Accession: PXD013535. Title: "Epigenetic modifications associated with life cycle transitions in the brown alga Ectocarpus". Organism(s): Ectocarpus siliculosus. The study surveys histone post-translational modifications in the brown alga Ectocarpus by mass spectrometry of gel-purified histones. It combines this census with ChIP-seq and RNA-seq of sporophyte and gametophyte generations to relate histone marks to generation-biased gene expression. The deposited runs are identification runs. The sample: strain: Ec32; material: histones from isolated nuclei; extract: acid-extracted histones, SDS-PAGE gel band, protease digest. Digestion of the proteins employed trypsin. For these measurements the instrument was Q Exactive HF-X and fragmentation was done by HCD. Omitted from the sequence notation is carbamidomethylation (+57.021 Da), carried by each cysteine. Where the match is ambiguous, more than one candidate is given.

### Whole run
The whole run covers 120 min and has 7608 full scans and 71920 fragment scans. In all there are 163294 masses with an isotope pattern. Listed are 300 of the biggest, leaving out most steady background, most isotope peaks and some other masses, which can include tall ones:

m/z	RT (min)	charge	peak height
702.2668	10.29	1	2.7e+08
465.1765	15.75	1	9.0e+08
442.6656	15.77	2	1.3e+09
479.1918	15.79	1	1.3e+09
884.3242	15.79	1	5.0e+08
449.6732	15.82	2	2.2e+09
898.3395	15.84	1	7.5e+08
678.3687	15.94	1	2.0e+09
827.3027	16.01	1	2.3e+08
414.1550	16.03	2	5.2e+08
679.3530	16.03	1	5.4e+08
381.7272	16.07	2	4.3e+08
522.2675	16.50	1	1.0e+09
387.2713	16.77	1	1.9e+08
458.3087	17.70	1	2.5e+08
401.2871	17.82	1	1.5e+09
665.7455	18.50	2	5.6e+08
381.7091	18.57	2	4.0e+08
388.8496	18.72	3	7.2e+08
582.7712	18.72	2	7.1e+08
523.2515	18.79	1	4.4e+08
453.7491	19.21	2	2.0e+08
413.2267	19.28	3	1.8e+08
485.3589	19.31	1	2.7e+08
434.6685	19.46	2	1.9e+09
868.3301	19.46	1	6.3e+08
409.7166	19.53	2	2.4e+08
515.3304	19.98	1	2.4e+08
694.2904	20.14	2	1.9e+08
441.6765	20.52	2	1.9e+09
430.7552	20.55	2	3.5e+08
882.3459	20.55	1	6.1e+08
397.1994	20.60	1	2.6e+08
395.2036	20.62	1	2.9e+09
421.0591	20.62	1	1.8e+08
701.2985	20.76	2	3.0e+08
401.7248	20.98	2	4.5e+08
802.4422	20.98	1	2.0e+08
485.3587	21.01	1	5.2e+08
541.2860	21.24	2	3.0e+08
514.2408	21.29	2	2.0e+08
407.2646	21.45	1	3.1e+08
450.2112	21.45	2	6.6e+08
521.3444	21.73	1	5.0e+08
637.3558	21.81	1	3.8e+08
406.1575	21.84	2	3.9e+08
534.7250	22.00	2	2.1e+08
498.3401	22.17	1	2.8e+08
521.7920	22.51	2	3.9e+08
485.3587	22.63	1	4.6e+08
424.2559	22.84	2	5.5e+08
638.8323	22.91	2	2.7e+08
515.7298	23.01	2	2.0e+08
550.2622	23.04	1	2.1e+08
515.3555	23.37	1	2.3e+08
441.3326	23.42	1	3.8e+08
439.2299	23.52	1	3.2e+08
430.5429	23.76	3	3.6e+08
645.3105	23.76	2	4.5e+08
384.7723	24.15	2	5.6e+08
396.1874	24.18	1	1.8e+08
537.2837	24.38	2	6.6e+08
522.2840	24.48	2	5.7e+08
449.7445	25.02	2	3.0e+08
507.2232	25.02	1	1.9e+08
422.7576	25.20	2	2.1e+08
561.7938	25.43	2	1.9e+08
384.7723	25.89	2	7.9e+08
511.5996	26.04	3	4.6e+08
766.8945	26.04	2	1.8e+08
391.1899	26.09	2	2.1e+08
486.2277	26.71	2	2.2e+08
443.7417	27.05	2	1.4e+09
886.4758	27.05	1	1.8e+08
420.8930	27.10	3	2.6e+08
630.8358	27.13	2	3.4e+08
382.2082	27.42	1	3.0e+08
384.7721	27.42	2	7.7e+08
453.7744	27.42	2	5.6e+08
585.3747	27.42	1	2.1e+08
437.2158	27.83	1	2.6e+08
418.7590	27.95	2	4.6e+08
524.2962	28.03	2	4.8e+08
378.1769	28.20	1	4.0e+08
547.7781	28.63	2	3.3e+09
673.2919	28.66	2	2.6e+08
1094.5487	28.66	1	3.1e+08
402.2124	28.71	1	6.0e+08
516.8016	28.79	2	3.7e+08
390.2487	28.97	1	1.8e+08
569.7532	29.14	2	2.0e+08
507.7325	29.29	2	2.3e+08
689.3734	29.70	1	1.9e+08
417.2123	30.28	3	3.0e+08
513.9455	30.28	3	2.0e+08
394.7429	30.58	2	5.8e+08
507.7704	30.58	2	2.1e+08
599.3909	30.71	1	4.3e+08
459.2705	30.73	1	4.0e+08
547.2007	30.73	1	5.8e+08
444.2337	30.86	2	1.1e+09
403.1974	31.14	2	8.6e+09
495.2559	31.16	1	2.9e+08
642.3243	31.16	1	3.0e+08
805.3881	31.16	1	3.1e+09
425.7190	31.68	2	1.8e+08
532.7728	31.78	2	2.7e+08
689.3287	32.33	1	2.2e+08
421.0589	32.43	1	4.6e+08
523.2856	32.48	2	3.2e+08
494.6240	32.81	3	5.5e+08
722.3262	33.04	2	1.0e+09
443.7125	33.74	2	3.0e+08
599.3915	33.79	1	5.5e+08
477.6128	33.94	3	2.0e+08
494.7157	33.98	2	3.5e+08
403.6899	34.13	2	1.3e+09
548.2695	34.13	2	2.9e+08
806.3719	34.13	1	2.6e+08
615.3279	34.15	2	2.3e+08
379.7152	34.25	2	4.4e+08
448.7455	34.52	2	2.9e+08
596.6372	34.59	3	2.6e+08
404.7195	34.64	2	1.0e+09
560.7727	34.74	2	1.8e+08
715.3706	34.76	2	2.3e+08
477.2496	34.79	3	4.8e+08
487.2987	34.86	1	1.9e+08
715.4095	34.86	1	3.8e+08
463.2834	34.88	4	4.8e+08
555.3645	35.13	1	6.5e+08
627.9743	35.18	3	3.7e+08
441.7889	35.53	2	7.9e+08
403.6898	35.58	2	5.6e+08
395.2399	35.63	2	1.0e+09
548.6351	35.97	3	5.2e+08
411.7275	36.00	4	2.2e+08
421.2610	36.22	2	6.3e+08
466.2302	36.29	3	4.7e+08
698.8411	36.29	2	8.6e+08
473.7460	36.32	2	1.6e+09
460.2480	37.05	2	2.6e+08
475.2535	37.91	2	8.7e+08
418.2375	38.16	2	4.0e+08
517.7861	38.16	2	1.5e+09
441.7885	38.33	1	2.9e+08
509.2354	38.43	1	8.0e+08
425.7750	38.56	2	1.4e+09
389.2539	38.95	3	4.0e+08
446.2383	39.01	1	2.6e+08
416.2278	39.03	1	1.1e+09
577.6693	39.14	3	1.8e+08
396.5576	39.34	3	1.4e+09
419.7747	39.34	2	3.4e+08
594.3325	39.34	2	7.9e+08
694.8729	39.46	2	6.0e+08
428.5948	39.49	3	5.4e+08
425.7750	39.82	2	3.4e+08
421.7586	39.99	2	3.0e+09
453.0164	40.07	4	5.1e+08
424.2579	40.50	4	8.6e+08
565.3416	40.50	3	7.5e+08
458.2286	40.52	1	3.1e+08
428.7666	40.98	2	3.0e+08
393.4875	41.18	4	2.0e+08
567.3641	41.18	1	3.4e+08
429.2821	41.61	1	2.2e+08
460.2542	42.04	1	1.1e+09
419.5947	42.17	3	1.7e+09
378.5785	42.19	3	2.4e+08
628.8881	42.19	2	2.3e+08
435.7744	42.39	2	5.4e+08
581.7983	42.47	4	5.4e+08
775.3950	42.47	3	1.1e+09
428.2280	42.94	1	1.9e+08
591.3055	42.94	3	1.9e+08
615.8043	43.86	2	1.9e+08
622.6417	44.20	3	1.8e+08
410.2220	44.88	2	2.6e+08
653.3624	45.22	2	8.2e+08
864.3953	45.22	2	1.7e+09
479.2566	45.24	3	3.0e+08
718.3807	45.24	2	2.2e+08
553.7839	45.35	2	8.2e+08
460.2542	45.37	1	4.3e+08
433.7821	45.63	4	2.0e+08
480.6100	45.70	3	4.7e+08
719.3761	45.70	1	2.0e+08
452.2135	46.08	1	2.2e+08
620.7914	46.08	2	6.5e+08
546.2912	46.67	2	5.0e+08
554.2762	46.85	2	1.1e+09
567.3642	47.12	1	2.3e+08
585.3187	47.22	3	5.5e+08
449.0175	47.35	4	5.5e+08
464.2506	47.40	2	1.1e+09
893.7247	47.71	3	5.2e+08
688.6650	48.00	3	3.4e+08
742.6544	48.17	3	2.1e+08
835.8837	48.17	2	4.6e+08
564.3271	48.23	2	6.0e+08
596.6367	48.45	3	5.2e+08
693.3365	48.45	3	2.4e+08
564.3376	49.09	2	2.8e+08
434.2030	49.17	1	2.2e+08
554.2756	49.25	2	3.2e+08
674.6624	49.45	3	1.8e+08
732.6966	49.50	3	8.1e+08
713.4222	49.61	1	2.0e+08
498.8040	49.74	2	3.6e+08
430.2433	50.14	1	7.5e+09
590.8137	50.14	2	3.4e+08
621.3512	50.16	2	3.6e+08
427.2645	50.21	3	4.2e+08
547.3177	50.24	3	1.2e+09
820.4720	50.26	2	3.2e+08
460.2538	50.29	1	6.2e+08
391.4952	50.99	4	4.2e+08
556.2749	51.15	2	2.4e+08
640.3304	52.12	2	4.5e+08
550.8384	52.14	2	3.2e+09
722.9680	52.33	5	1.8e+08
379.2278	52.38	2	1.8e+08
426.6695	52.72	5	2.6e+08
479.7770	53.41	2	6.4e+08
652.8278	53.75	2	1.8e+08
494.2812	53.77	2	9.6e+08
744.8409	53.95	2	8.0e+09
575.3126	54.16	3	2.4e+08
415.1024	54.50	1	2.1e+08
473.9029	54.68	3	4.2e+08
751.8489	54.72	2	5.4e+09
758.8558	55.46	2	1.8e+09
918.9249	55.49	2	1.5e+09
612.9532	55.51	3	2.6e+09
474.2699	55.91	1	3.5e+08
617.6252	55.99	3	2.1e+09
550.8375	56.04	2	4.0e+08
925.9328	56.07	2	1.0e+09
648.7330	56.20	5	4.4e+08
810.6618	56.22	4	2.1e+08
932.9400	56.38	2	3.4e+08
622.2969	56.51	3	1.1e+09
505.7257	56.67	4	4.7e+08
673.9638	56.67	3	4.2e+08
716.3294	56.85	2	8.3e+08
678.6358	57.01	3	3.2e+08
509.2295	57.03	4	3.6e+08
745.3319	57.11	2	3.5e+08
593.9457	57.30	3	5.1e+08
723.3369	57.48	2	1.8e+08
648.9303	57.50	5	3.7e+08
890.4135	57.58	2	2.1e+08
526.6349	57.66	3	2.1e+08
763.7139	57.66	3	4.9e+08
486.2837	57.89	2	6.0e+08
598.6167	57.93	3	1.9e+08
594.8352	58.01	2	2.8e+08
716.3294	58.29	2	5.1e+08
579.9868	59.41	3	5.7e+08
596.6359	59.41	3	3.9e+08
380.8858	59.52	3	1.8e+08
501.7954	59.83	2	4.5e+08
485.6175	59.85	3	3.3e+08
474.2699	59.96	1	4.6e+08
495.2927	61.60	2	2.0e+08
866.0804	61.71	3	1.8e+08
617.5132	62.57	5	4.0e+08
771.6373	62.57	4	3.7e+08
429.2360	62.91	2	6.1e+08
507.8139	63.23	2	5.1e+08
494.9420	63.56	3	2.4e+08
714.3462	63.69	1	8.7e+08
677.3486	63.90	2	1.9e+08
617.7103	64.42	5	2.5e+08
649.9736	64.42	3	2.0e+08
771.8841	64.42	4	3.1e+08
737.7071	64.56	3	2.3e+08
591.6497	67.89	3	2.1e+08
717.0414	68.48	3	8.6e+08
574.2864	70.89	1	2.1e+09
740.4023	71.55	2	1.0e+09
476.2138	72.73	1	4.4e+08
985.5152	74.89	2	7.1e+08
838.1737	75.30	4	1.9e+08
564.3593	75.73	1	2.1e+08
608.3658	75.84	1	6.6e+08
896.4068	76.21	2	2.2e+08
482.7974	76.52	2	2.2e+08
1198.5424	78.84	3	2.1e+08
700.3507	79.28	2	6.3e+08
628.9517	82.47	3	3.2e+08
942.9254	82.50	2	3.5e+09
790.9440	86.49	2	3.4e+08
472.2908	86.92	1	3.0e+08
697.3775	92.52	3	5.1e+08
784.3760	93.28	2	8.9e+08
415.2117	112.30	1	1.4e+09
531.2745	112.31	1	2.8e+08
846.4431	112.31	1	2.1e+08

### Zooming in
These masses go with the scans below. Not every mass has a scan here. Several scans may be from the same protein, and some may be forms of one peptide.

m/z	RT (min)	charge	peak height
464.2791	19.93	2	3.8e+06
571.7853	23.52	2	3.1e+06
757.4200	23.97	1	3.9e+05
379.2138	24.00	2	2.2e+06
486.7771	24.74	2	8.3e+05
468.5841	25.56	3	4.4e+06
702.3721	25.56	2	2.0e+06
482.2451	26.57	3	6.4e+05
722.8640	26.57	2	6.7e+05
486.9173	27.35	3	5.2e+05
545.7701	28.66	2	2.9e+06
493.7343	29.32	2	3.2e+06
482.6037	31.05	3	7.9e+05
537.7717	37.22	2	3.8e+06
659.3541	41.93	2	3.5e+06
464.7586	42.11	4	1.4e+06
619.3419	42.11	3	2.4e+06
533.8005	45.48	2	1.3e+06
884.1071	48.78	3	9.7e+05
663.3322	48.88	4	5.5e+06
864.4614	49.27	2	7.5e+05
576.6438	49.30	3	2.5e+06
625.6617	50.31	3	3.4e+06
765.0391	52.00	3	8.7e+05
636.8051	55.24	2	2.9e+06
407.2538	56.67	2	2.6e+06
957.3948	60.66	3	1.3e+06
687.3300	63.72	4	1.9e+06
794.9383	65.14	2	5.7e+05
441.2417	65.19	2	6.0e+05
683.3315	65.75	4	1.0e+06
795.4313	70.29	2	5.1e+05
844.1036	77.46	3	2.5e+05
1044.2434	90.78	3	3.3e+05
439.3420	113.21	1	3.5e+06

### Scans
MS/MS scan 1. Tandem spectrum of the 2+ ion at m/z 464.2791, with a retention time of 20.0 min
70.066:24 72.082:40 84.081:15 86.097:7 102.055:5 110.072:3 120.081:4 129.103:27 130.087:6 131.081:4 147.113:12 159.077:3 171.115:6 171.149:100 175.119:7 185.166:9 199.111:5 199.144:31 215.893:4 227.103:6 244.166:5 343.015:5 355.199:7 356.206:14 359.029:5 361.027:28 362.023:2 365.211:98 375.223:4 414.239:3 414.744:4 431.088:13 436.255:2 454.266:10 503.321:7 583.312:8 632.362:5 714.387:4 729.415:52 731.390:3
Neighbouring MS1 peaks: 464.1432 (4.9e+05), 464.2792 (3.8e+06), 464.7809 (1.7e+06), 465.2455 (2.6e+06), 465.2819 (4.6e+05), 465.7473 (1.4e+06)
Peptide: VVPEKVEK
Certainty: high, 99%
Peak annotations:
imm P 70.066
imm V 72.082
imm K-17 84.081
imm E 102.055
y1-18 129.103
y1-17 130.087
y1 147.113
a2 171.149
b2 199.144
PE internal 227.103
PEK internal 355.199
y6-18^2 356.206
y6^2 365.211
y3 375.223
y7^2 414.744
VPEK internal 454.266
y4 503.321
PEKVE internal 583.312
y5 632.362
y6 729.415

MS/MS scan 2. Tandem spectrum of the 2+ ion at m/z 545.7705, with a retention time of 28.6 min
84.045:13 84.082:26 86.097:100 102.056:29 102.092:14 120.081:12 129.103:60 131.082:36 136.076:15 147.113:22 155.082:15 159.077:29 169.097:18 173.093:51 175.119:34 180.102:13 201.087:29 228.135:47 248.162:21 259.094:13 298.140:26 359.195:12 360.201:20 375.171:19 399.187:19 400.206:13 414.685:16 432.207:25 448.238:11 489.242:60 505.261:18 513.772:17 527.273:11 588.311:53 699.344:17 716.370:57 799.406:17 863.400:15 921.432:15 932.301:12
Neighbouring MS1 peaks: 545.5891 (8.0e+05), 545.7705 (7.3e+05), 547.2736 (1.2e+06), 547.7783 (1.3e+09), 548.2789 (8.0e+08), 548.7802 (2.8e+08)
Peptide: GGLM[Oxidation]QVENAR
Certainty: high, 99%
Peak annotations:
imm E-18 84.045
imm L/I 86.097
imm E 102.056
y1 175.119
b3 228.135
y3 360.201
b4 375.171
y7-64^2 400.206
y7^2 432.207
y4 489.242
precursor-64^2 513.772
y5 588.311
y6-17 699.344
y6 716.370
y7-64 799.406
y7 863.400

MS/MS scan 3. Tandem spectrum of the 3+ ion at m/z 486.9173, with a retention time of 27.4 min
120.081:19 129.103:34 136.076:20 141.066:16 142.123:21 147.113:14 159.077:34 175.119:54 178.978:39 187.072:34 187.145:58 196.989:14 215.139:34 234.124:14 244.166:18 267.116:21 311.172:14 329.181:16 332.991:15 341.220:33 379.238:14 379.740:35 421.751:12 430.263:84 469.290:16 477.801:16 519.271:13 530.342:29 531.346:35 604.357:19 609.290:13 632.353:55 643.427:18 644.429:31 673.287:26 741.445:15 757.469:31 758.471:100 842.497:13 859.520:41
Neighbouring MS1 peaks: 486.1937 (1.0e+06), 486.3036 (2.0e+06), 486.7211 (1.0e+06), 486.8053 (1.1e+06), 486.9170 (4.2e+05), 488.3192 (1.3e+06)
Peptide: no confident match

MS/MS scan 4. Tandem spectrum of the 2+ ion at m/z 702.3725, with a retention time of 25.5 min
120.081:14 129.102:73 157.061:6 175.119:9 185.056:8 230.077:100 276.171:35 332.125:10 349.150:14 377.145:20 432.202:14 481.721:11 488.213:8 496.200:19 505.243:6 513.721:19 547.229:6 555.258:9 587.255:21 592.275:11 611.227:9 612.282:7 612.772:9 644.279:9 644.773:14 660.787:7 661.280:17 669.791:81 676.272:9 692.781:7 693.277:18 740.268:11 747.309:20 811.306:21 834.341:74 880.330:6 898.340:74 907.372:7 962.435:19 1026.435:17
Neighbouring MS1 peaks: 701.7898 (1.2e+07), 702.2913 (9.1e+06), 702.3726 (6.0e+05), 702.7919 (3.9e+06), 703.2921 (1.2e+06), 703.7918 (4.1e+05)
Peptide: ASDAVKEIKDEAK
Certainty: low, 60%
Alternatives: RSSRPSTQVETR (very low, 10%); none of these (very low, 30%)
Peak annotations under the best match:
y1-18 129.102

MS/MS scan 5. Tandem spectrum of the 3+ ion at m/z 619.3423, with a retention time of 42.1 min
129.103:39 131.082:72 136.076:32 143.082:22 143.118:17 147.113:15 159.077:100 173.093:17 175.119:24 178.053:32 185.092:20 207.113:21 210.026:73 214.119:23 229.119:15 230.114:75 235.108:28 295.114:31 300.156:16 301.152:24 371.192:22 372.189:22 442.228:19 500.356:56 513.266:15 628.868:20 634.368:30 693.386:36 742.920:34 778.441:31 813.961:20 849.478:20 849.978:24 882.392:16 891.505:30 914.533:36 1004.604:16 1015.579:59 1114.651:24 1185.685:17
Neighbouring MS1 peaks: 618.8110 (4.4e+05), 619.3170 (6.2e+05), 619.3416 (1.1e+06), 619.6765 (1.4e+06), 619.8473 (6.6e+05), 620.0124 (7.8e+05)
Peptide: SAAAAVEAAVTGEEVPKKK
Certainty: high, 99%
Peak annotations:
y1-18 129.103
a2 131.082
AA internal 143.082
y1 147.113
b2 159.077
AAA internal 214.119
VE internal 229.119
b3 230.114
AVE internal 300.156
b4 301.152
AAVE internal 371.192
b5 372.189
y4 500.356
y12^2 628.868
y13^2 693.386
y14^2 742.920
y15^2 778.441
y16^2 813.961
y17^2 849.478
y17^2 iso1 849.978
y8 914.533
y9 1015.579
y10 1114.651
y11 1185.685

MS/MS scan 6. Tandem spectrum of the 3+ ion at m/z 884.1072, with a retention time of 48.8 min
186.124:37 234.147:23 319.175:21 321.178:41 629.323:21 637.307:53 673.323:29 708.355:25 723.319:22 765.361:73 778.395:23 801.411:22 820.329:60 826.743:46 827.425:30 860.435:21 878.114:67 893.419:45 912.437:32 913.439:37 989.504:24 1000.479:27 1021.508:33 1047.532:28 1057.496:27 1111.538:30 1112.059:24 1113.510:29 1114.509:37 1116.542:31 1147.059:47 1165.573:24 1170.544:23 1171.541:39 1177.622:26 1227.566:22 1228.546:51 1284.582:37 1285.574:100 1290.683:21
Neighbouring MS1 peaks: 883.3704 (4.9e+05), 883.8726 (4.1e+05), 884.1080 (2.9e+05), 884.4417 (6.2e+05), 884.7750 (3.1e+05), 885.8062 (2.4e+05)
Peptide: ATGKAEDKVEEVSEGVKDAASEVSSK
Certainty: fairly high, 90%
Peak annotations:
y2 234.147
y3 321.178
b12^2 629.323
b7 673.323
y8 778.395
b8 801.411
y24^3 826.743
y25^3 860.435
precursor-18^3 878.114
y9 893.419
y19^2 989.504
y10 1021.508
y21^2 1111.538
y22^2 1147.059
b23^2 1165.573
y12 1177.622
Apparently also in the isolation window: FSSCGGGGGSFGAGGGFGSR (2+, m/z 883.37): y3 319.175, y7 637.307, y9 765.361, y10 912.437, y13 1113.510, y16 1284.582

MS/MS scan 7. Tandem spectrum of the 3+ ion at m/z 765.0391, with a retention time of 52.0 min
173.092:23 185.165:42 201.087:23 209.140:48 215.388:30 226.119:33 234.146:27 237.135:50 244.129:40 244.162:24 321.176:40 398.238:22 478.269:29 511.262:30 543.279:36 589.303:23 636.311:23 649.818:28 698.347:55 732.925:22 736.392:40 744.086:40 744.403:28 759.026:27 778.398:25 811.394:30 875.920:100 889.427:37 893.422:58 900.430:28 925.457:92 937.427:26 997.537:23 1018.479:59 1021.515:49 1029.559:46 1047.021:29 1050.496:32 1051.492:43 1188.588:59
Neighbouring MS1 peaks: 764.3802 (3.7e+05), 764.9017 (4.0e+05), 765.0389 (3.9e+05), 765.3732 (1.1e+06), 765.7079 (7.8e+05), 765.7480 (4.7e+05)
Compared with scan 6, this peptide measures about 357.20 Da lighter. Recurring here: that scan's y2, y3, y8, y9 and y10.
Peptide: AEDKVEEVSEGVKDAASEVSSK
Certainty: high, 99%
Peak annotations:
a2 173.092
b2 201.087
y2 234.146
DK internal 244.129
y3 321.176
y10^2 511.262
b5 543.279
y12^2 589.303
y6 636.311
y20^3 698.347
precursor-18^3 759.026
y8 778.398
y16^2 811.394
y17^2 875.920
y9 893.422
b8 900.430
y18^2 925.457
b18^2 937.427
y10 1021.515
y20^2 1047.021

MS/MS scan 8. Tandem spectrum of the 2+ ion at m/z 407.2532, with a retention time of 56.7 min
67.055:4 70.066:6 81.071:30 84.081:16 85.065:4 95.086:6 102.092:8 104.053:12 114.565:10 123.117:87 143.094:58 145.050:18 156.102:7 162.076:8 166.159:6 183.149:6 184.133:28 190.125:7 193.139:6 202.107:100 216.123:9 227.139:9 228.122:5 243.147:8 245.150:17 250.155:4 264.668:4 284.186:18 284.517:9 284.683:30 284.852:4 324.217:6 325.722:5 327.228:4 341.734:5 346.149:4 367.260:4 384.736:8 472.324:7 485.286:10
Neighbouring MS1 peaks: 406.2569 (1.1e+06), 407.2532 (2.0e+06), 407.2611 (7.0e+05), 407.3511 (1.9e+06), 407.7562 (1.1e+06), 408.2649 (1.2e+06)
Peptide: MPIAILR
Certainty: fairly high, 90%
Peak annotations:
imm P 70.066
imm M 104.053
y6^2 341.734
y4 472.324

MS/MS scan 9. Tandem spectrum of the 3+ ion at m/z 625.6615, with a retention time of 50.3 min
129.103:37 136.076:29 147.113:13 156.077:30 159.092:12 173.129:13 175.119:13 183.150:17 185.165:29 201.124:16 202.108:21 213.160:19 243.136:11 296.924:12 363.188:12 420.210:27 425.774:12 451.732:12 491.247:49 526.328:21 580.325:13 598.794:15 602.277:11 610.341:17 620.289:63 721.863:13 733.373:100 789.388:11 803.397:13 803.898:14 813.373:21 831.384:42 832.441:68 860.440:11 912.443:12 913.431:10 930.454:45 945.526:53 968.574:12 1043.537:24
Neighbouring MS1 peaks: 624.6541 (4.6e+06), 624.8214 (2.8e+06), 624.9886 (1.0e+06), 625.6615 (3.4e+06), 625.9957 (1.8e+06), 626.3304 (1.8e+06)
Peptide: LSADKDNSVLVLEAGSEK
Certainty: high, 99%
Peak annotations:
y1-18 129.103
y1 147.113
a2 173.129
VL-28 internal 185.165
b2 201.124
VL internal 213.160
LE internal 243.136
y3 363.188
y4 420.210
y5 491.247
y6-18 602.277
y6 620.289
y7 733.373
b8-18 813.373
b8 831.384
y8 832.441
b9-18 912.443
b9-17 913.431
b9 930.454
y9 945.526
b10 1043.537

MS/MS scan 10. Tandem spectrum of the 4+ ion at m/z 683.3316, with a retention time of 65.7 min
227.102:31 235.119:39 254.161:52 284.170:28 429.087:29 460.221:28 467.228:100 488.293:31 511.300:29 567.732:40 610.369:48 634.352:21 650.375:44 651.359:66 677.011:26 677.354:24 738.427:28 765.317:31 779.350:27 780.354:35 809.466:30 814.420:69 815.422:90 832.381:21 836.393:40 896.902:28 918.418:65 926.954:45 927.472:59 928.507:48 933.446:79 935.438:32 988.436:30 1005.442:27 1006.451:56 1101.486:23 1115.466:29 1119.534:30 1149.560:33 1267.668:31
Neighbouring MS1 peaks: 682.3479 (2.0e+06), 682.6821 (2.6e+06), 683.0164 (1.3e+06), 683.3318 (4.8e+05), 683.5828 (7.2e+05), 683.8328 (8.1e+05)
Peptide: MKDQDFLGAAEKEAEEEAQVNLHK
Certainty: fairly high, 90%
Peak annotations:
y2 284.170
y4 511.300
y5 610.369
y6 738.427
b6 765.317
y7 809.466
b15^2 832.381
b16^2 896.902
b8-17 918.418
y17^2 926.954
b8 935.438
b18-17^2 988.436
b9 1006.451
b20-18^2 1101.486

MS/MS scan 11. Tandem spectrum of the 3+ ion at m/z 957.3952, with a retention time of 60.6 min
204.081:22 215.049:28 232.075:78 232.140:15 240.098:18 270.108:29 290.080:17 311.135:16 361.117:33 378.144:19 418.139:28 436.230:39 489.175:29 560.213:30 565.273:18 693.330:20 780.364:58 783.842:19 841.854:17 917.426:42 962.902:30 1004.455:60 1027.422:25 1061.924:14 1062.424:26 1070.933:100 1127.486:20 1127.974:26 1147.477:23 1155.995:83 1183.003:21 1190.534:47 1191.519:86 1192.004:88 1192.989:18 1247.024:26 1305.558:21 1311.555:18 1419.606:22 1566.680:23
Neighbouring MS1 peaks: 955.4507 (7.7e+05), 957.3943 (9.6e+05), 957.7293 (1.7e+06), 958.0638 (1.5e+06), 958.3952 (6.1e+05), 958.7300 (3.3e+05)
Peptide: ACEQAGLSENEDFNDWSHSQEGFGR
Certainty: high, 99%
Peak annotations:
a2 204.081
b2 232.075
y2 232.140
CE internal 290.080
b3 361.117
CEQ internal 418.139
y4 436.230
b4 489.175
b5 560.213
y5 565.273
y6 693.330
y7 780.364
y13^2 783.842
y8 917.426
y16^2 962.902
y9 1004.455
y17^2 1027.422
y18-18^2 1061.924
y18-17^2 1062.424
y18^2 1070.933
y19^2 1127.486
y20-17^2 1147.477
y20^2 1155.995
y21-17^2 1183.003
y10 1190.534
y21^2 1191.519
y22-17^2 1247.024
y11 1305.558
y23-17^2 1311.555
y12 1419.606
y13 1566.680

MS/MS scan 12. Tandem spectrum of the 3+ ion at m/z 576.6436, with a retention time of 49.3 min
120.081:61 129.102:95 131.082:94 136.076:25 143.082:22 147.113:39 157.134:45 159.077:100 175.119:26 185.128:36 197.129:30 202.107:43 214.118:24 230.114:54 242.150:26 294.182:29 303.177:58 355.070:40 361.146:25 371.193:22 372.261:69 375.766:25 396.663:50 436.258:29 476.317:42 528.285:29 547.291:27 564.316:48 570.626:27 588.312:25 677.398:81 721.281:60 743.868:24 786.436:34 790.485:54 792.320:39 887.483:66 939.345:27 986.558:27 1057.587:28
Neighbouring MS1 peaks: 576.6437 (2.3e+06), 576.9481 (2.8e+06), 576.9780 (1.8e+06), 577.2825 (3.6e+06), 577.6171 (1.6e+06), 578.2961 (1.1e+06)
Against scan 5, this peptide measures about 128.10 Da lighter. Shared peaks include that scan's b2, b3 and y1. Shifted by that mass: that scan's y4 to 372.261 (y3 here), y8 to 786.436 (y7 here), y9 to 887.483 (y8 here), y10 to 986.558 (y9 here), y11 to 1057.587 (y10 here).
Peptide: SAAAAVEAAVTGEEVPKK
Certainty: fairly high, 90%
Peak annotations:
y1-18 129.102
a2 131.082
y1 147.113
b2 159.077
AAA internal 214.118
b3 230.114
AAV internal 242.150
AAVE internal 371.193
y3 372.261
y7 786.436
y8 887.483
y9 986.558
y10 1057.587
Apparently also in the isolation window: KSEDM[Oxidation]NAM[Oxidation]IIQAAFK (3+, m/z 576.95): y2 294.182, y4 436.258, y5 564.316, y6 677.398, b6 721.281, y7 790.485, b7 792.320

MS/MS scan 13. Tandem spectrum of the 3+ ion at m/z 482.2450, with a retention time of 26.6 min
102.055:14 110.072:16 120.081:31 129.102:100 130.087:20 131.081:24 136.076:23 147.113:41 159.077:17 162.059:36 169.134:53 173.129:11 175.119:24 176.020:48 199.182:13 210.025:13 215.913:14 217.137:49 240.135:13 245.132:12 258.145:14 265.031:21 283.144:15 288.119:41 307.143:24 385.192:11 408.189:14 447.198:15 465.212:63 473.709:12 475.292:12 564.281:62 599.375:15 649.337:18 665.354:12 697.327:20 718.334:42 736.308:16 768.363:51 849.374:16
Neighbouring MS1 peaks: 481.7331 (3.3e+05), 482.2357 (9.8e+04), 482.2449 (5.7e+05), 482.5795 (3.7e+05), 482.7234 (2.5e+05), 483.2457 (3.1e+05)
Peptide: STVHSANALVGTCK
Certainty: high, 99%
Peak annotations:
imm H 110.072
y1-18 129.102
y1-17 130.087
y1 147.113
VGT-18 internal 240.135
VGT internal 258.145
y2 307.143
y3 408.189
y4-18 447.198
y4 465.212
y5 564.281
b7 697.327
b8 768.363

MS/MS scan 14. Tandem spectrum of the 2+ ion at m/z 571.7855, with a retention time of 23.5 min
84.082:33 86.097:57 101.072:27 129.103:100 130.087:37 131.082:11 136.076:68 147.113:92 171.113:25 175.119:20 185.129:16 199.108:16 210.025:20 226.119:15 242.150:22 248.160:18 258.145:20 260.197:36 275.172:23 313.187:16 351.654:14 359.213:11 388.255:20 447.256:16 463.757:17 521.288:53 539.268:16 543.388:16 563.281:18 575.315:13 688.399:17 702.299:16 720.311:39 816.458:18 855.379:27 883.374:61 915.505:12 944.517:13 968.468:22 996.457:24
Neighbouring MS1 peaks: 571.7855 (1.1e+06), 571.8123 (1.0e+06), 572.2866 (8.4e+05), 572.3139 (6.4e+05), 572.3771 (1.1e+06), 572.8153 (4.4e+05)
Peptide: RCSAASSYLK
Certainty: fairly high, 90%
Peak annotations:
imm K-17 84.082
imm L/I 86.097
y1-18 129.103
y1-17 130.087
imm Y 136.076
y1 147.113
y2 260.197
b7-18^2 351.654
b7-18 702.299
b7 720.311
a8 855.379
b8 883.374
a9 968.468
b9 996.457
Apparently also in the isolation window: TPQQLQAQTK (2+, m/z 571.81): b2 199.108, y2 248.160, y4 447.256, y5 575.315, y6 688.399, y7 816.458, y8 944.517

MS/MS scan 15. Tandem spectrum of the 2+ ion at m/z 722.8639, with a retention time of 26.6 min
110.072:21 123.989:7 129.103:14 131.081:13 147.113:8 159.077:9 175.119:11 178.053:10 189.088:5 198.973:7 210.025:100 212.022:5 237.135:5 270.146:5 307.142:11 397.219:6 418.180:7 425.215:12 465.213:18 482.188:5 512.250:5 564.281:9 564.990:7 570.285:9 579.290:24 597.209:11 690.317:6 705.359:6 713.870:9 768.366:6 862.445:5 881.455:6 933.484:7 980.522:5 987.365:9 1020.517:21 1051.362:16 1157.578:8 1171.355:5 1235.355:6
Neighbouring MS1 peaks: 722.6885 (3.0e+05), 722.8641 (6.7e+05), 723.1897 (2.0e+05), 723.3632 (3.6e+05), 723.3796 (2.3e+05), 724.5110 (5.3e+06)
The same neutral mass as scan 13, in a different charge state and at about the same time. Recurring here: scan 13's b8, y1, y2, y4 and y5.
Peptide: STVHSANALVGTCK
Certainty: high, 99%
Peak annotations:
imm H 110.072
y1-18 129.103
SA-28 internal 131.081
y1 147.113
SA internal 159.077
b2 189.088
VH internal 237.135
b3-18 270.146
y2 307.142
a4 397.219
b4 425.215
y4 465.213
b5 512.250
y5 564.281
y11-18^2 570.285
y11^2 579.290
b8 768.366
y8 862.445
b9 881.455
y9 933.484
b10 980.522
y10 1020.517
y11 1157.578

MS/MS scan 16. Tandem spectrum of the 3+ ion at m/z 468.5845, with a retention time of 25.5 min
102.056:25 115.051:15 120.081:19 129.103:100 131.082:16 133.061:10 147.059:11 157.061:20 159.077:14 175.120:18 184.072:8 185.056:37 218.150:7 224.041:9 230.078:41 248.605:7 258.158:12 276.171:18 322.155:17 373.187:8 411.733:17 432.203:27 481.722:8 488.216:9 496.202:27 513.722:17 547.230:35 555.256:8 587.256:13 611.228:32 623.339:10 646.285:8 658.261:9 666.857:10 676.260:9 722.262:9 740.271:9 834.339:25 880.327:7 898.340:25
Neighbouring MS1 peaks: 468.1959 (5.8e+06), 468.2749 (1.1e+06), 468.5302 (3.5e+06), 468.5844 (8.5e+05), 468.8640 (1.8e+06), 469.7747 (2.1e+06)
Peptide: ASDAVKEIKDEAK
Certainty: fairly high, 90%
Peak annotations:
imm E 102.056
y1-18 129.103
a2 131.082
b2 159.077
y2 218.150
y11^2 623.339
y12^2 666.857

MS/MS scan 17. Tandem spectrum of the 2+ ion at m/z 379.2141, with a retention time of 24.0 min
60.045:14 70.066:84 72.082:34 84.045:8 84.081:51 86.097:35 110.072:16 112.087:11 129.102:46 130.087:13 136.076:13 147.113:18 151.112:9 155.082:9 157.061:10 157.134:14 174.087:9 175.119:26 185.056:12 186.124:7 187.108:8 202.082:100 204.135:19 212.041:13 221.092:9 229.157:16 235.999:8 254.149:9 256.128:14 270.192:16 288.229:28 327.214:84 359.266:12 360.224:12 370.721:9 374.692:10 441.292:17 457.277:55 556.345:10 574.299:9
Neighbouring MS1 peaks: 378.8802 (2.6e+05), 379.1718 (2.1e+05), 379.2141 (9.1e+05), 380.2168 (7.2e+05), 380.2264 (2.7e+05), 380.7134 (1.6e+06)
Peptide: SNVPGVGK
Certainty: high, 99%
Peak annotations:
a1 60.045
imm P 70.066
imm V 72.082
imm K-17 84.081
y1-18 129.102
y1-17 130.087
y1 147.113
PG internal 155.082
a2 174.087
b2-17 185.056
y2-18 186.124
y2-17 187.108
b2 202.082
y2 204.135
VPG internal 254.149
y4 360.224
y5 457.277
y6 556.345

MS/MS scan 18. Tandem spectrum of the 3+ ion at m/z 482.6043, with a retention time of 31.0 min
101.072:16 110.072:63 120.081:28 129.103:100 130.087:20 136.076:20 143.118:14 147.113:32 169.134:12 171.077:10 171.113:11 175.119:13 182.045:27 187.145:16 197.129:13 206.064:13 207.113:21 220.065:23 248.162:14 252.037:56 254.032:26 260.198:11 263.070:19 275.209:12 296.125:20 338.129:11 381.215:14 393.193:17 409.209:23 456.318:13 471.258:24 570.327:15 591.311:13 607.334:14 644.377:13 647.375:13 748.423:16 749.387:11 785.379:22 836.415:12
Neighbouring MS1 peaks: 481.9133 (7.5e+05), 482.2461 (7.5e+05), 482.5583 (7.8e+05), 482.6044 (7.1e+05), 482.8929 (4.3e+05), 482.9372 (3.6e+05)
Peptide: KNLDVQTSAQITK
Certainty: high, 99%
Peak annotations:
imm Q 101.072
y1-18 129.103
y1-17 130.087
y1 147.113
y2 248.162
b4 471.258
b5 570.327
b11-17^2 591.311
y6 647.375
y7 748.423

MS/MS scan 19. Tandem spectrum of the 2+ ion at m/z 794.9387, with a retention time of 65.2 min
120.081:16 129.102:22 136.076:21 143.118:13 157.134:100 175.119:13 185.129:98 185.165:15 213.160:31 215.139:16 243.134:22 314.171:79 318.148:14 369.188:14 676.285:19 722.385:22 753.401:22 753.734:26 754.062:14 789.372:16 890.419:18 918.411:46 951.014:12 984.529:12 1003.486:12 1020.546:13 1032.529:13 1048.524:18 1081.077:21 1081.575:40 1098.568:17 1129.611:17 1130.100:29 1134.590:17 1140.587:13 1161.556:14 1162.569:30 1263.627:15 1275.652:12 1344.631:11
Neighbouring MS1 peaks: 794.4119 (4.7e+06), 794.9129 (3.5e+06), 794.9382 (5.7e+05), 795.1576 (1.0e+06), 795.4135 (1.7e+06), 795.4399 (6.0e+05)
Peptide: VLIENGGAIGVEYVR
Certainty: fairly high, 90%
Peak annotations:
imm Y 136.076
y1 175.119
a2 185.165
b2 213.160
y6 722.385
y10 1020.546
y11 1134.590
y12 1263.627

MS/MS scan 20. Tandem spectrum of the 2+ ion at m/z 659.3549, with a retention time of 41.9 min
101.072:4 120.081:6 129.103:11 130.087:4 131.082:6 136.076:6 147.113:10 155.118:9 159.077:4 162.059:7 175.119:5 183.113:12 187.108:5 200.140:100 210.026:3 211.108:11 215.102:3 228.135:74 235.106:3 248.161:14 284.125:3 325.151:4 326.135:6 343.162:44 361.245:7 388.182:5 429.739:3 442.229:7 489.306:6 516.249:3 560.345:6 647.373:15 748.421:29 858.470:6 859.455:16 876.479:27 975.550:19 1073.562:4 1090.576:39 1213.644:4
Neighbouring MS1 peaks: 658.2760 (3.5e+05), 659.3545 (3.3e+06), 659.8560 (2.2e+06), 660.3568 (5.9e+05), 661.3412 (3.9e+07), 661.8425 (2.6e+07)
Relative to scan 18, this peptide measures about 128.10 Da lighter. Shared peaks include scan 18's y1, y2, y6 and y7. Shifted by that mass: that scan's b4 to 343.162 (b3 here), b5 to 442.229 (b4 here).
Peptide: NLDVQTSAQITK
Certainty: high, 99%
Peak annotations:
imm Q 101.072
y1-18 129.103
y1-17 130.087
SA-28 internal 131.082
y1 147.113
SA internal 159.077
DV-28 internal 187.108
a2 200.140
b2-17 211.108
DV internal 215.102
b2 228.135
y2 248.161
b3-18 325.151
b3-17 326.135
b3 343.162
y3 361.245
QTSA internal 388.182
y8-18^2 429.739
b4 442.229
y4 489.306
y5 560.345
y6 647.373
y7 748.421
y8-18 858.470
y8-17 859.455
y8 876.479
y9 975.550
y10 1090.576

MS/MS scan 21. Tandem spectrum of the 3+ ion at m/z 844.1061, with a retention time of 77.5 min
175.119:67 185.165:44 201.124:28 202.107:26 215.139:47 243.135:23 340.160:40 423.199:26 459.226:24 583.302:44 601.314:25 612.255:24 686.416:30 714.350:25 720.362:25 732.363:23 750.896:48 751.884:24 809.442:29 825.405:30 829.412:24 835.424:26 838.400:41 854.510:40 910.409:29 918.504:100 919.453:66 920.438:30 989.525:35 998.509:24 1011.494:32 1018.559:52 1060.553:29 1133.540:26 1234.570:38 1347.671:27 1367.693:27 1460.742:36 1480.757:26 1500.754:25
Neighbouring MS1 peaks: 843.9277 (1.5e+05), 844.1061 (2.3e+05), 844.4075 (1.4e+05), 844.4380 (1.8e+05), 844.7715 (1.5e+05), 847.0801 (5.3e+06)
Peptide: VIDSSVMPSIPGGQTAAPTIM[Oxidation]IAEK via the M+1 peak
Certainty: fairly high, 90%
Peak annotations:
a2 185.165
PGGQ internal 340.160
PTIM[Oxidation] internal 459.226
b6-18 583.302
b6 601.314
b7-18 714.350
b7 732.363
y15^2 750.896
b8 829.412
y8 918.504
y9 989.525
y10 1060.553
y15 1500.754

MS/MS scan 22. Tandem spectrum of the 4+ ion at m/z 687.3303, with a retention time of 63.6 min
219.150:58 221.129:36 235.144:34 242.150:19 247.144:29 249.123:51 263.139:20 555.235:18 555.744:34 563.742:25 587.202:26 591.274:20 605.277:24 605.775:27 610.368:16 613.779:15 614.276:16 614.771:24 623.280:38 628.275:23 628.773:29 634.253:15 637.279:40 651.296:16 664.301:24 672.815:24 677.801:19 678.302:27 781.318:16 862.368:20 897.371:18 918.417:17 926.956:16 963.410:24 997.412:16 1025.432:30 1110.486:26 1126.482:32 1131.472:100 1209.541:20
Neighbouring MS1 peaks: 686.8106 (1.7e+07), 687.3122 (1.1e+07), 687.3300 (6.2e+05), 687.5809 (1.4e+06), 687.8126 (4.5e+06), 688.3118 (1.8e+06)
Compared with scan 10, the neutral mass is about 15.99 Da heavier. Shared peaks include scan 10's y5 and y17^2. Moved by the same mass: that scan's b6 to 781.318.
Peptide: M[Oxidation]KDQDFLGAAEKEAEEEAQVNLHK
Certainty: low, 60%
Alternatives: none of these (low, 40%)
Peak annotations:
y5 610.368
b5 634.253
b6 781.318
y17^2 926.956

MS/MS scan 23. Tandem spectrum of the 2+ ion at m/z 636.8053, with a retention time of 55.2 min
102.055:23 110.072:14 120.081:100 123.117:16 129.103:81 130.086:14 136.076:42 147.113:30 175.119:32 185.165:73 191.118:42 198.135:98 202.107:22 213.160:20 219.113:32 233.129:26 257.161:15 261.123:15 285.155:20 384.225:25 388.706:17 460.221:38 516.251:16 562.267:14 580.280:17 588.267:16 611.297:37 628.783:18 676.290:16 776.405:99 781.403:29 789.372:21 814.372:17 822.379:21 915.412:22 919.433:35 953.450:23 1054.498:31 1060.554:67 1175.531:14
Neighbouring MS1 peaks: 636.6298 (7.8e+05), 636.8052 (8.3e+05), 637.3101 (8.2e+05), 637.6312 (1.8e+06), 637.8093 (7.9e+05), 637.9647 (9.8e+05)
Peptide: FATGDGIYLCR
Certainty: high, 99%
Peak annotations:
imm F 120.081
imm Y 136.076
y1 175.119
a2 191.118
b2 219.113
y4 611.297
y6 781.403
y8 953.450
y9 1054.498
Apparently also in the isolation window: VIGGGLPVGAYGGR (2+, m/z 636.86): b2 213.160, b5 384.225, y6 580.280, y8 776.405, y12 1060.554

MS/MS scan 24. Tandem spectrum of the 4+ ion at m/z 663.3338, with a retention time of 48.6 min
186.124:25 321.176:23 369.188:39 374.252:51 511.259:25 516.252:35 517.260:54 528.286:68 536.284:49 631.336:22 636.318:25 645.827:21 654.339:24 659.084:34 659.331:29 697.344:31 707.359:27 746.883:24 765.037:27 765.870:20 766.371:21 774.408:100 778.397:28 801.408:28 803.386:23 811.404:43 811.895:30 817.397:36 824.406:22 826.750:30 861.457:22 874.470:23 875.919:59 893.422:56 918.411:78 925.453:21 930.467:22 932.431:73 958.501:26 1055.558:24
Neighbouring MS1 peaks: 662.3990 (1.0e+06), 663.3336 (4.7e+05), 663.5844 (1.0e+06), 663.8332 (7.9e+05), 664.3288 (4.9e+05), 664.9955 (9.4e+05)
The same neutral mass as scan 6, at another charge and at about the same time. Recurring here: scan 6's b8, y3, y8, y9 and y24^3.
Peptide: ATGKAEDKVEEVSEGVKDAASEVSSK
Certainty: high, 99%
Peak annotations:
y3 321.176
y10^2 511.259
y6 636.318
precursor-17^4 659.084
precursor-17^4 iso1 659.331
y14^2 697.344
y7 707.359
y15^2 746.883
y22^3 765.037
b15^2 765.870
b15^2 iso1 766.371
y8 778.397
b8 801.408
y16^2 811.404
y24^3 826.750
y17^2 875.919
y9 893.422
y18^2 925.453

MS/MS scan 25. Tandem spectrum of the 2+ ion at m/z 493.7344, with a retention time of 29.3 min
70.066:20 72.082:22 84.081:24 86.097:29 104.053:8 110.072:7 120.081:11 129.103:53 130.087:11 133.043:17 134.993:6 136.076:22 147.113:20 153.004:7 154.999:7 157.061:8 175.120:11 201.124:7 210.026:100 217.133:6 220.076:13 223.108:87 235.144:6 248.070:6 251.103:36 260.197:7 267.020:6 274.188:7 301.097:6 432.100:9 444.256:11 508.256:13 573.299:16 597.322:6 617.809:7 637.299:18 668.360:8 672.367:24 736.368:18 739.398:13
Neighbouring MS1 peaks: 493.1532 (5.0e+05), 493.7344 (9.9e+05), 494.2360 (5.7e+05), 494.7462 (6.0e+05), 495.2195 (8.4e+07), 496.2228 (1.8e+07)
Peptide: CSAASSYLK
Certainty: high, 99%
Peak annotations:
imm K-17 84.081
imm L/I 86.097
y1-18 129.103
y1-17 130.087
a1 133.043
imm Y 136.076
y1 147.113
a2 220.076
b2 248.070
y2 260.197
b3-18 301.097
y5 597.322
y6 668.360
y7 739.398

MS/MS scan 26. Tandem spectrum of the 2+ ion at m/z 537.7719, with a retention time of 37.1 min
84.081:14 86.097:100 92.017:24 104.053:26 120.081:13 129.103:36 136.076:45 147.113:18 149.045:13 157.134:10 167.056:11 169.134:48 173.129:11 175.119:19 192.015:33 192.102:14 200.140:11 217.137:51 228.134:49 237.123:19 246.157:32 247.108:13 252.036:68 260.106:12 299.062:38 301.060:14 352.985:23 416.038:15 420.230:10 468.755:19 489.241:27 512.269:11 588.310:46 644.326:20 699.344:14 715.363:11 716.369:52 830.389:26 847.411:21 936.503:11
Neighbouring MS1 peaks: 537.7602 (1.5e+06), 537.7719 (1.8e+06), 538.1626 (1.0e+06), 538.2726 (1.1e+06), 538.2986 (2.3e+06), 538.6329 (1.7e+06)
Relative to scan 2, this peptide measures about 16.00 Da lighter. The peaks in common include scan 2's b3, y1, y4, y5 and y6. Shifted by that mass: scan 2's y7 to 847.411.
Peptide: GGLMQVENAR
Certainty: high, 99%
Peak annotations:
imm L/I 86.097
imm M 104.053
y1 175.119
a3 200.140
b3 228.134
y2 246.157
MQ internal 260.106
y4 489.241
y5 588.310
y6-17 699.344
y6 716.369
y7-17 830.389
y7 847.411

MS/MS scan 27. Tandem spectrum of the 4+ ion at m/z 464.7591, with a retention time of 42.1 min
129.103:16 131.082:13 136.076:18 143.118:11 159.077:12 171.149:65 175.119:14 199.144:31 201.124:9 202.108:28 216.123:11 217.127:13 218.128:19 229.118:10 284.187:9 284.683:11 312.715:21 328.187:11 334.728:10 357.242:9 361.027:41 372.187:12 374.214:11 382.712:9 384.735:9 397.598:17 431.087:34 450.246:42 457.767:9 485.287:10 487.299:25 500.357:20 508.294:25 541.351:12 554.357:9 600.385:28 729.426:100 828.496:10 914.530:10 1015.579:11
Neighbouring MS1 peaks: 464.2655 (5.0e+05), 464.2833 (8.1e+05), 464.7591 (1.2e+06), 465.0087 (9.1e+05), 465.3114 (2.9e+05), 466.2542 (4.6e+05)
Same neutral mass as scan 5, at another charge and at about the same time. The peaks in common include scan 5's b2, b5, y4, y8 and y9.
Peptide: SAAAAVEAAVTGEEVPKKK
Certainty: fairly high, 90%
Peak annotations:
y1-18 129.103
a2 131.082
b2 159.077
b5 372.187
y8^2 457.767
y4 500.357
y9^2 508.294
y8 914.530
y9 1015.579

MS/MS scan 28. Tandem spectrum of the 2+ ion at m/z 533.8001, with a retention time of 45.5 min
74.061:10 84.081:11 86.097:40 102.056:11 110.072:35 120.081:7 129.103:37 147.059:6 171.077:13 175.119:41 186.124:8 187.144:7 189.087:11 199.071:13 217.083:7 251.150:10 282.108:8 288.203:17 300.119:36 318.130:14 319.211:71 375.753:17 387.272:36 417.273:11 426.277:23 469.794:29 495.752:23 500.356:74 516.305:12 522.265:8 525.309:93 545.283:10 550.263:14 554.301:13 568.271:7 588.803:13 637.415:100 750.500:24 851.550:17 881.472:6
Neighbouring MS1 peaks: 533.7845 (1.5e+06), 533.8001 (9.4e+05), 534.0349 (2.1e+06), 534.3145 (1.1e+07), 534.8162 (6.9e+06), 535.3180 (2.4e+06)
Peptide: GKDVLPYFK
Certainty: fairly high, 90%
Peak annotations:
imm K-17 84.081
imm L/I 86.097
imm F 120.081
y1-18 129.103
b2 186.124
y4 554.301
y7 881.472

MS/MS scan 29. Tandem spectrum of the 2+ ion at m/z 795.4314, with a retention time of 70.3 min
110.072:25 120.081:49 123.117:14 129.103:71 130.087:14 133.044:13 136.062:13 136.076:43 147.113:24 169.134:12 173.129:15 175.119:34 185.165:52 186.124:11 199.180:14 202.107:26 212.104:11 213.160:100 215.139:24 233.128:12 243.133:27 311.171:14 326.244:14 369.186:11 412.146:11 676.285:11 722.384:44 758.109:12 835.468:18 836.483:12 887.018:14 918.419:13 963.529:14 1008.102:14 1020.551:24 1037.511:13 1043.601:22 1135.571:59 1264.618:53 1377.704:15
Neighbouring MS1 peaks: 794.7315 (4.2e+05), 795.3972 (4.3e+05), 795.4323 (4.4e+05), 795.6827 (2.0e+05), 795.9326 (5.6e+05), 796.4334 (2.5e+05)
Compared with scan 19, the neutral mass is about 0.99 Da heavier. Recurring here: that scan's b2, y1, y6 and y10. Moved by the same mass: scan 19's y11 to 1135.571, y12 to 1264.618.
Peptide: VLIEN[Deamidated]GGAIGVEYVR
Certainty: high, 99%
Peak annotations:
imm Y 136.076
y1 175.119
a2 185.165
b2 213.160
IE-28 internal 215.139
IE internal 243.133
b3 326.244
y6 722.384
y7 835.468
y9 963.529
y10 1020.551
y11 1135.571
y12 1264.618
y13 1377.704

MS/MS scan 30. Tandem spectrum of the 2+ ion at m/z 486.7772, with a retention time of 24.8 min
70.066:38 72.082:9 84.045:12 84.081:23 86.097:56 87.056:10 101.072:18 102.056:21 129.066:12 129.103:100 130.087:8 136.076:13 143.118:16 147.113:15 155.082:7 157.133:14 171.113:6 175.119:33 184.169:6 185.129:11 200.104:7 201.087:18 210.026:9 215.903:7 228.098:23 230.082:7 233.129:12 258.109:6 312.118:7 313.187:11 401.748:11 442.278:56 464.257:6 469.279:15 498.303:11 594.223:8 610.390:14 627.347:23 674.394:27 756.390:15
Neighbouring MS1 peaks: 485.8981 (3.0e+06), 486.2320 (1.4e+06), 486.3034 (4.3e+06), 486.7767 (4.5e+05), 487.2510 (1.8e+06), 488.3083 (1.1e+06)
Peptide: GAEAVLERK
Certainty: very low, 30%
Alternatives: none of these (medium, 70%)
Peak annotations:
imm V 72.082
imm E-18 84.045
imm K-17 84.081
imm L/I 86.097
a2 101.072
imm E 102.056
b2 129.066
y1-18 129.103
y1-17 130.087
y1 147.113
b3 258.109

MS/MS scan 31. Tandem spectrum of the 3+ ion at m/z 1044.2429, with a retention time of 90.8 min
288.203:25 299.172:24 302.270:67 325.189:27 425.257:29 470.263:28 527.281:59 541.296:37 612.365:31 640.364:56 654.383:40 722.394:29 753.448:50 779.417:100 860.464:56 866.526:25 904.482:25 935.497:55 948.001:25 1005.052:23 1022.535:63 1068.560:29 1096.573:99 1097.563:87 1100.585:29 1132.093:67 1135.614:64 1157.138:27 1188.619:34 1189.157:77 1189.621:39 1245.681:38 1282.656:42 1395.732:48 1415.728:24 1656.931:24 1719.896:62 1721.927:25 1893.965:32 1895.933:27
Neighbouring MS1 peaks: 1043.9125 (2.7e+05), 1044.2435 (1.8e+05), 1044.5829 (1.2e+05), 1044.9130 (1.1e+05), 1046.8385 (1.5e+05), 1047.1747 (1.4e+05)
Peptide: LAVGGEILLAGGAISSPQVLM[Oxidation]LSGVGPAEHLR via the M+2 peak
Certainty: high, 99%
Peak annotations:
y2 288.203
LAGG internal 299.172
y3 425.257
b6 527.281
a7 612.365
b7 640.364
y6 722.394
b8 753.448
y7 779.417
y16^2 860.464
b9 866.526
y9 935.497
y10 1022.535
y22^2 1096.573
y23^2 1132.093
y11 1135.614
y24^2 1188.619
y12 1282.656
y13 1395.732
y16 1719.896
y18 1893.965

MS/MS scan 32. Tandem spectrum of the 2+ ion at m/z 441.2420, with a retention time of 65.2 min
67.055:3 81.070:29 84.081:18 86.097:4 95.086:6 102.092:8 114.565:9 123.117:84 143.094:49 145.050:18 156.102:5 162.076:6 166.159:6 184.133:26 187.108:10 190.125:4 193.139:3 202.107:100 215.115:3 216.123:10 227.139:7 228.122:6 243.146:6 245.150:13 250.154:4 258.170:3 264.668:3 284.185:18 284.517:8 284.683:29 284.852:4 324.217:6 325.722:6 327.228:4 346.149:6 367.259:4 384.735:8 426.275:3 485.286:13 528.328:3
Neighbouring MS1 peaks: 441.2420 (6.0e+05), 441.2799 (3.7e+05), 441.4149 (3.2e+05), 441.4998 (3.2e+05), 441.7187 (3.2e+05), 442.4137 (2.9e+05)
Peptide: DVLPYFK
Certainty: low, 60%
Alternatives: none of these (low, 40%)
Peak annotations:
imm K-17 84.081
imm L/I 86.097
a2 187.108

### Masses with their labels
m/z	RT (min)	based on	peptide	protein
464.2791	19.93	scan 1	VVPEKVEK	Uncharacterized protein (D8LI03)
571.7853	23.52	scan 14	RCSAASSYLK	Glucose-methanol-choline oxidoreductase N-terminal domain-containing protein (D7FW40)
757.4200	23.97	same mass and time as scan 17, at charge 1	SNVPGVGK	Glucose-methanol-choline oxidoreductase N-terminal domain-containing protein (D7FW40)
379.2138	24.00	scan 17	SNVPGVGK	Glucose-methanol-choline oxidoreductase N-terminal domain-containing protein (D7FW40)
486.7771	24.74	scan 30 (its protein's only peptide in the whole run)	GAEAVLERK (only a guess)	GOLD domain-containing protein (D8LF42), if the peptide is right (rests on one peptide)
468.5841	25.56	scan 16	ASDAVKEIKDEAK	Uncharacterized protein (D8LI03)
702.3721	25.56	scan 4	ASDAVKEIKDEAK (uncertain)	Uncharacterized protein (D8LI03), if the peptide is right
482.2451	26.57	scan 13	STVHSANALVGTCK	Glucose-methanol-choline oxidoreductase N-terminal domain-containing protein (D7FW40)
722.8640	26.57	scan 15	STVHSANALVGTCK	Glucose-methanol-choline oxidoreductase N-terminal domain-containing protein (D7FW40)
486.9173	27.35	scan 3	unassigned	-
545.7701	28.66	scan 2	GGLM[Oxidation]QVENAR	Glucose-methanol-choline oxidoreductase N-terminal domain-containing protein (D7FW40)
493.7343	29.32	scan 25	CSAASSYLK	Glucose-methanol-choline oxidoreductase N-terminal domain-containing protein (D7FW40)
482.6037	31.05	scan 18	KNLDVQTSAQITK	Glucose-methanol-choline oxidoreductase N-terminal domain-containing protein (D7FW40)
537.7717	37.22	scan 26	GGLMQVENAR	Glucose-methanol-choline oxidoreductase N-terminal domain-containing protein (D7FW40)
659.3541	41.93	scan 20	NLDVQTSAQITK	Glucose-methanol-choline oxidoreductase N-terminal domain-containing protein (D7FW40)
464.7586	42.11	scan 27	SAAAAVEAAVTGEEVPKKK	Uncharacterized protein (D8LI03)
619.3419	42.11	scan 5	SAAAAVEAAVTGEEVPKKK	Uncharacterized protein (D8LI03)
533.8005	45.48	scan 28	GKDVLPYFK	Glucose-methanol-choline oxidoreductase N-terminal domain-containing protein (D7FW40)
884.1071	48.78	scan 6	ATGKAEDKVEEVSEGVKDAASEVSSK	Uncharacterized protein (D8LI03)
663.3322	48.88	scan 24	ATGKAEDKVEEVSEGVKDAASEVSSK	Uncharacterized protein (D8LI03)
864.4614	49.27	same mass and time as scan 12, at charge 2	SAAAAVEAAVTGEEVPKK	Uncharacterized protein (D8LI03)
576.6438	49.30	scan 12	SAAAAVEAAVTGEEVPKK	Uncharacterized protein (D8LI03)
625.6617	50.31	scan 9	LSADKDNSVLVLEAGSEK	Glucose-methanol-choline oxidoreductase N-terminal domain-containing protein (D7FW40)
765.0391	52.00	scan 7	AEDKVEEVSEGVKDAASEVSSK	Uncharacterized protein (D8LI03)
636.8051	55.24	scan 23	FATGDGIYLCR	Glucose-methanol-choline oxidoreductase N-terminal domain-containing protein (D7FW40)
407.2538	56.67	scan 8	MPIAILR	Glucose-methanol-choline oxidoreductase N-terminal domain-containing protein (D7FW40)
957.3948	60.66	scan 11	ACEQAGLSENEDFNDWSHSQEGFGR	Glucose-methanol-choline oxidoreductase N-terminal domain-containing protein (D7FW40)
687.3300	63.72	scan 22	M[Oxidation]KDQDFLGAAEKEAEEEAQVNLHK (uncertain)	Uncharacterized protein (D8LI03), if the peptide is right
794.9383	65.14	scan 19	VLIENGGAIGVEYVR	Glucose-methanol-choline oxidoreductase N-terminal domain-containing protein (D7FW40)
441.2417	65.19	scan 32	DVLPYFK (uncertain)	Glucose-methanol-choline oxidoreductase N-terminal domain-containing protein (D7FW40), if the peptide is right
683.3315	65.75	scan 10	MKDQDFLGAAEKEAEEEAQVNLHK	Uncharacterized protein (D8LI03)
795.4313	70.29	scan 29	VLIEN[Deamidated]GGAIGVEYVR	Glucose-methanol-choline oxidoreductase N-terminal domain-containing protein (D7FW40)
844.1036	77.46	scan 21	VIDSSVMPSIPGGQTAAPTIM[Oxidation]IAEK via the M+1 peak	Glucose-methanol-choline oxidoreductase N-terminal domain-containing protein (D7FW40)
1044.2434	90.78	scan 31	LAVGGEILLAGGAISSPQVLM[Oxidation]LSGVGPAEHLR via the M+2 peak	Glucose-methanol-choline oxidoreductase N-terminal domain-containing protein (D7FW40)
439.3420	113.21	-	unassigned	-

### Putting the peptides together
- Scans 1, 5, 6, 7, 10, 12, 16, 24 and 27: 7 peptides of Uncharacterized protein (Esi_0020_0173, D8LI03). These scans cover residues 108-131, 140-147 and 159-216 of its 230 residues. Scans 4 and 22 may belong here too.
- Scans 2, 8, 9, 11, 13, 14, 15, 17, 18, 19, 20, 21, 23, 25, 26, 28, 29 and 31: 15 peptides of Glucose-methanol-choline oxidoreductase N-terminal domain-containing protein (Esi_0003_0214, D7FW40). These scans cover residues 79-96, 104-110, 127-137, 170-178, 195-204, 216-240, 250-259, 265-292, 301-332, 340-347, 529-542 and 567-591 of its 598 residues. Scan 32 may belong here too.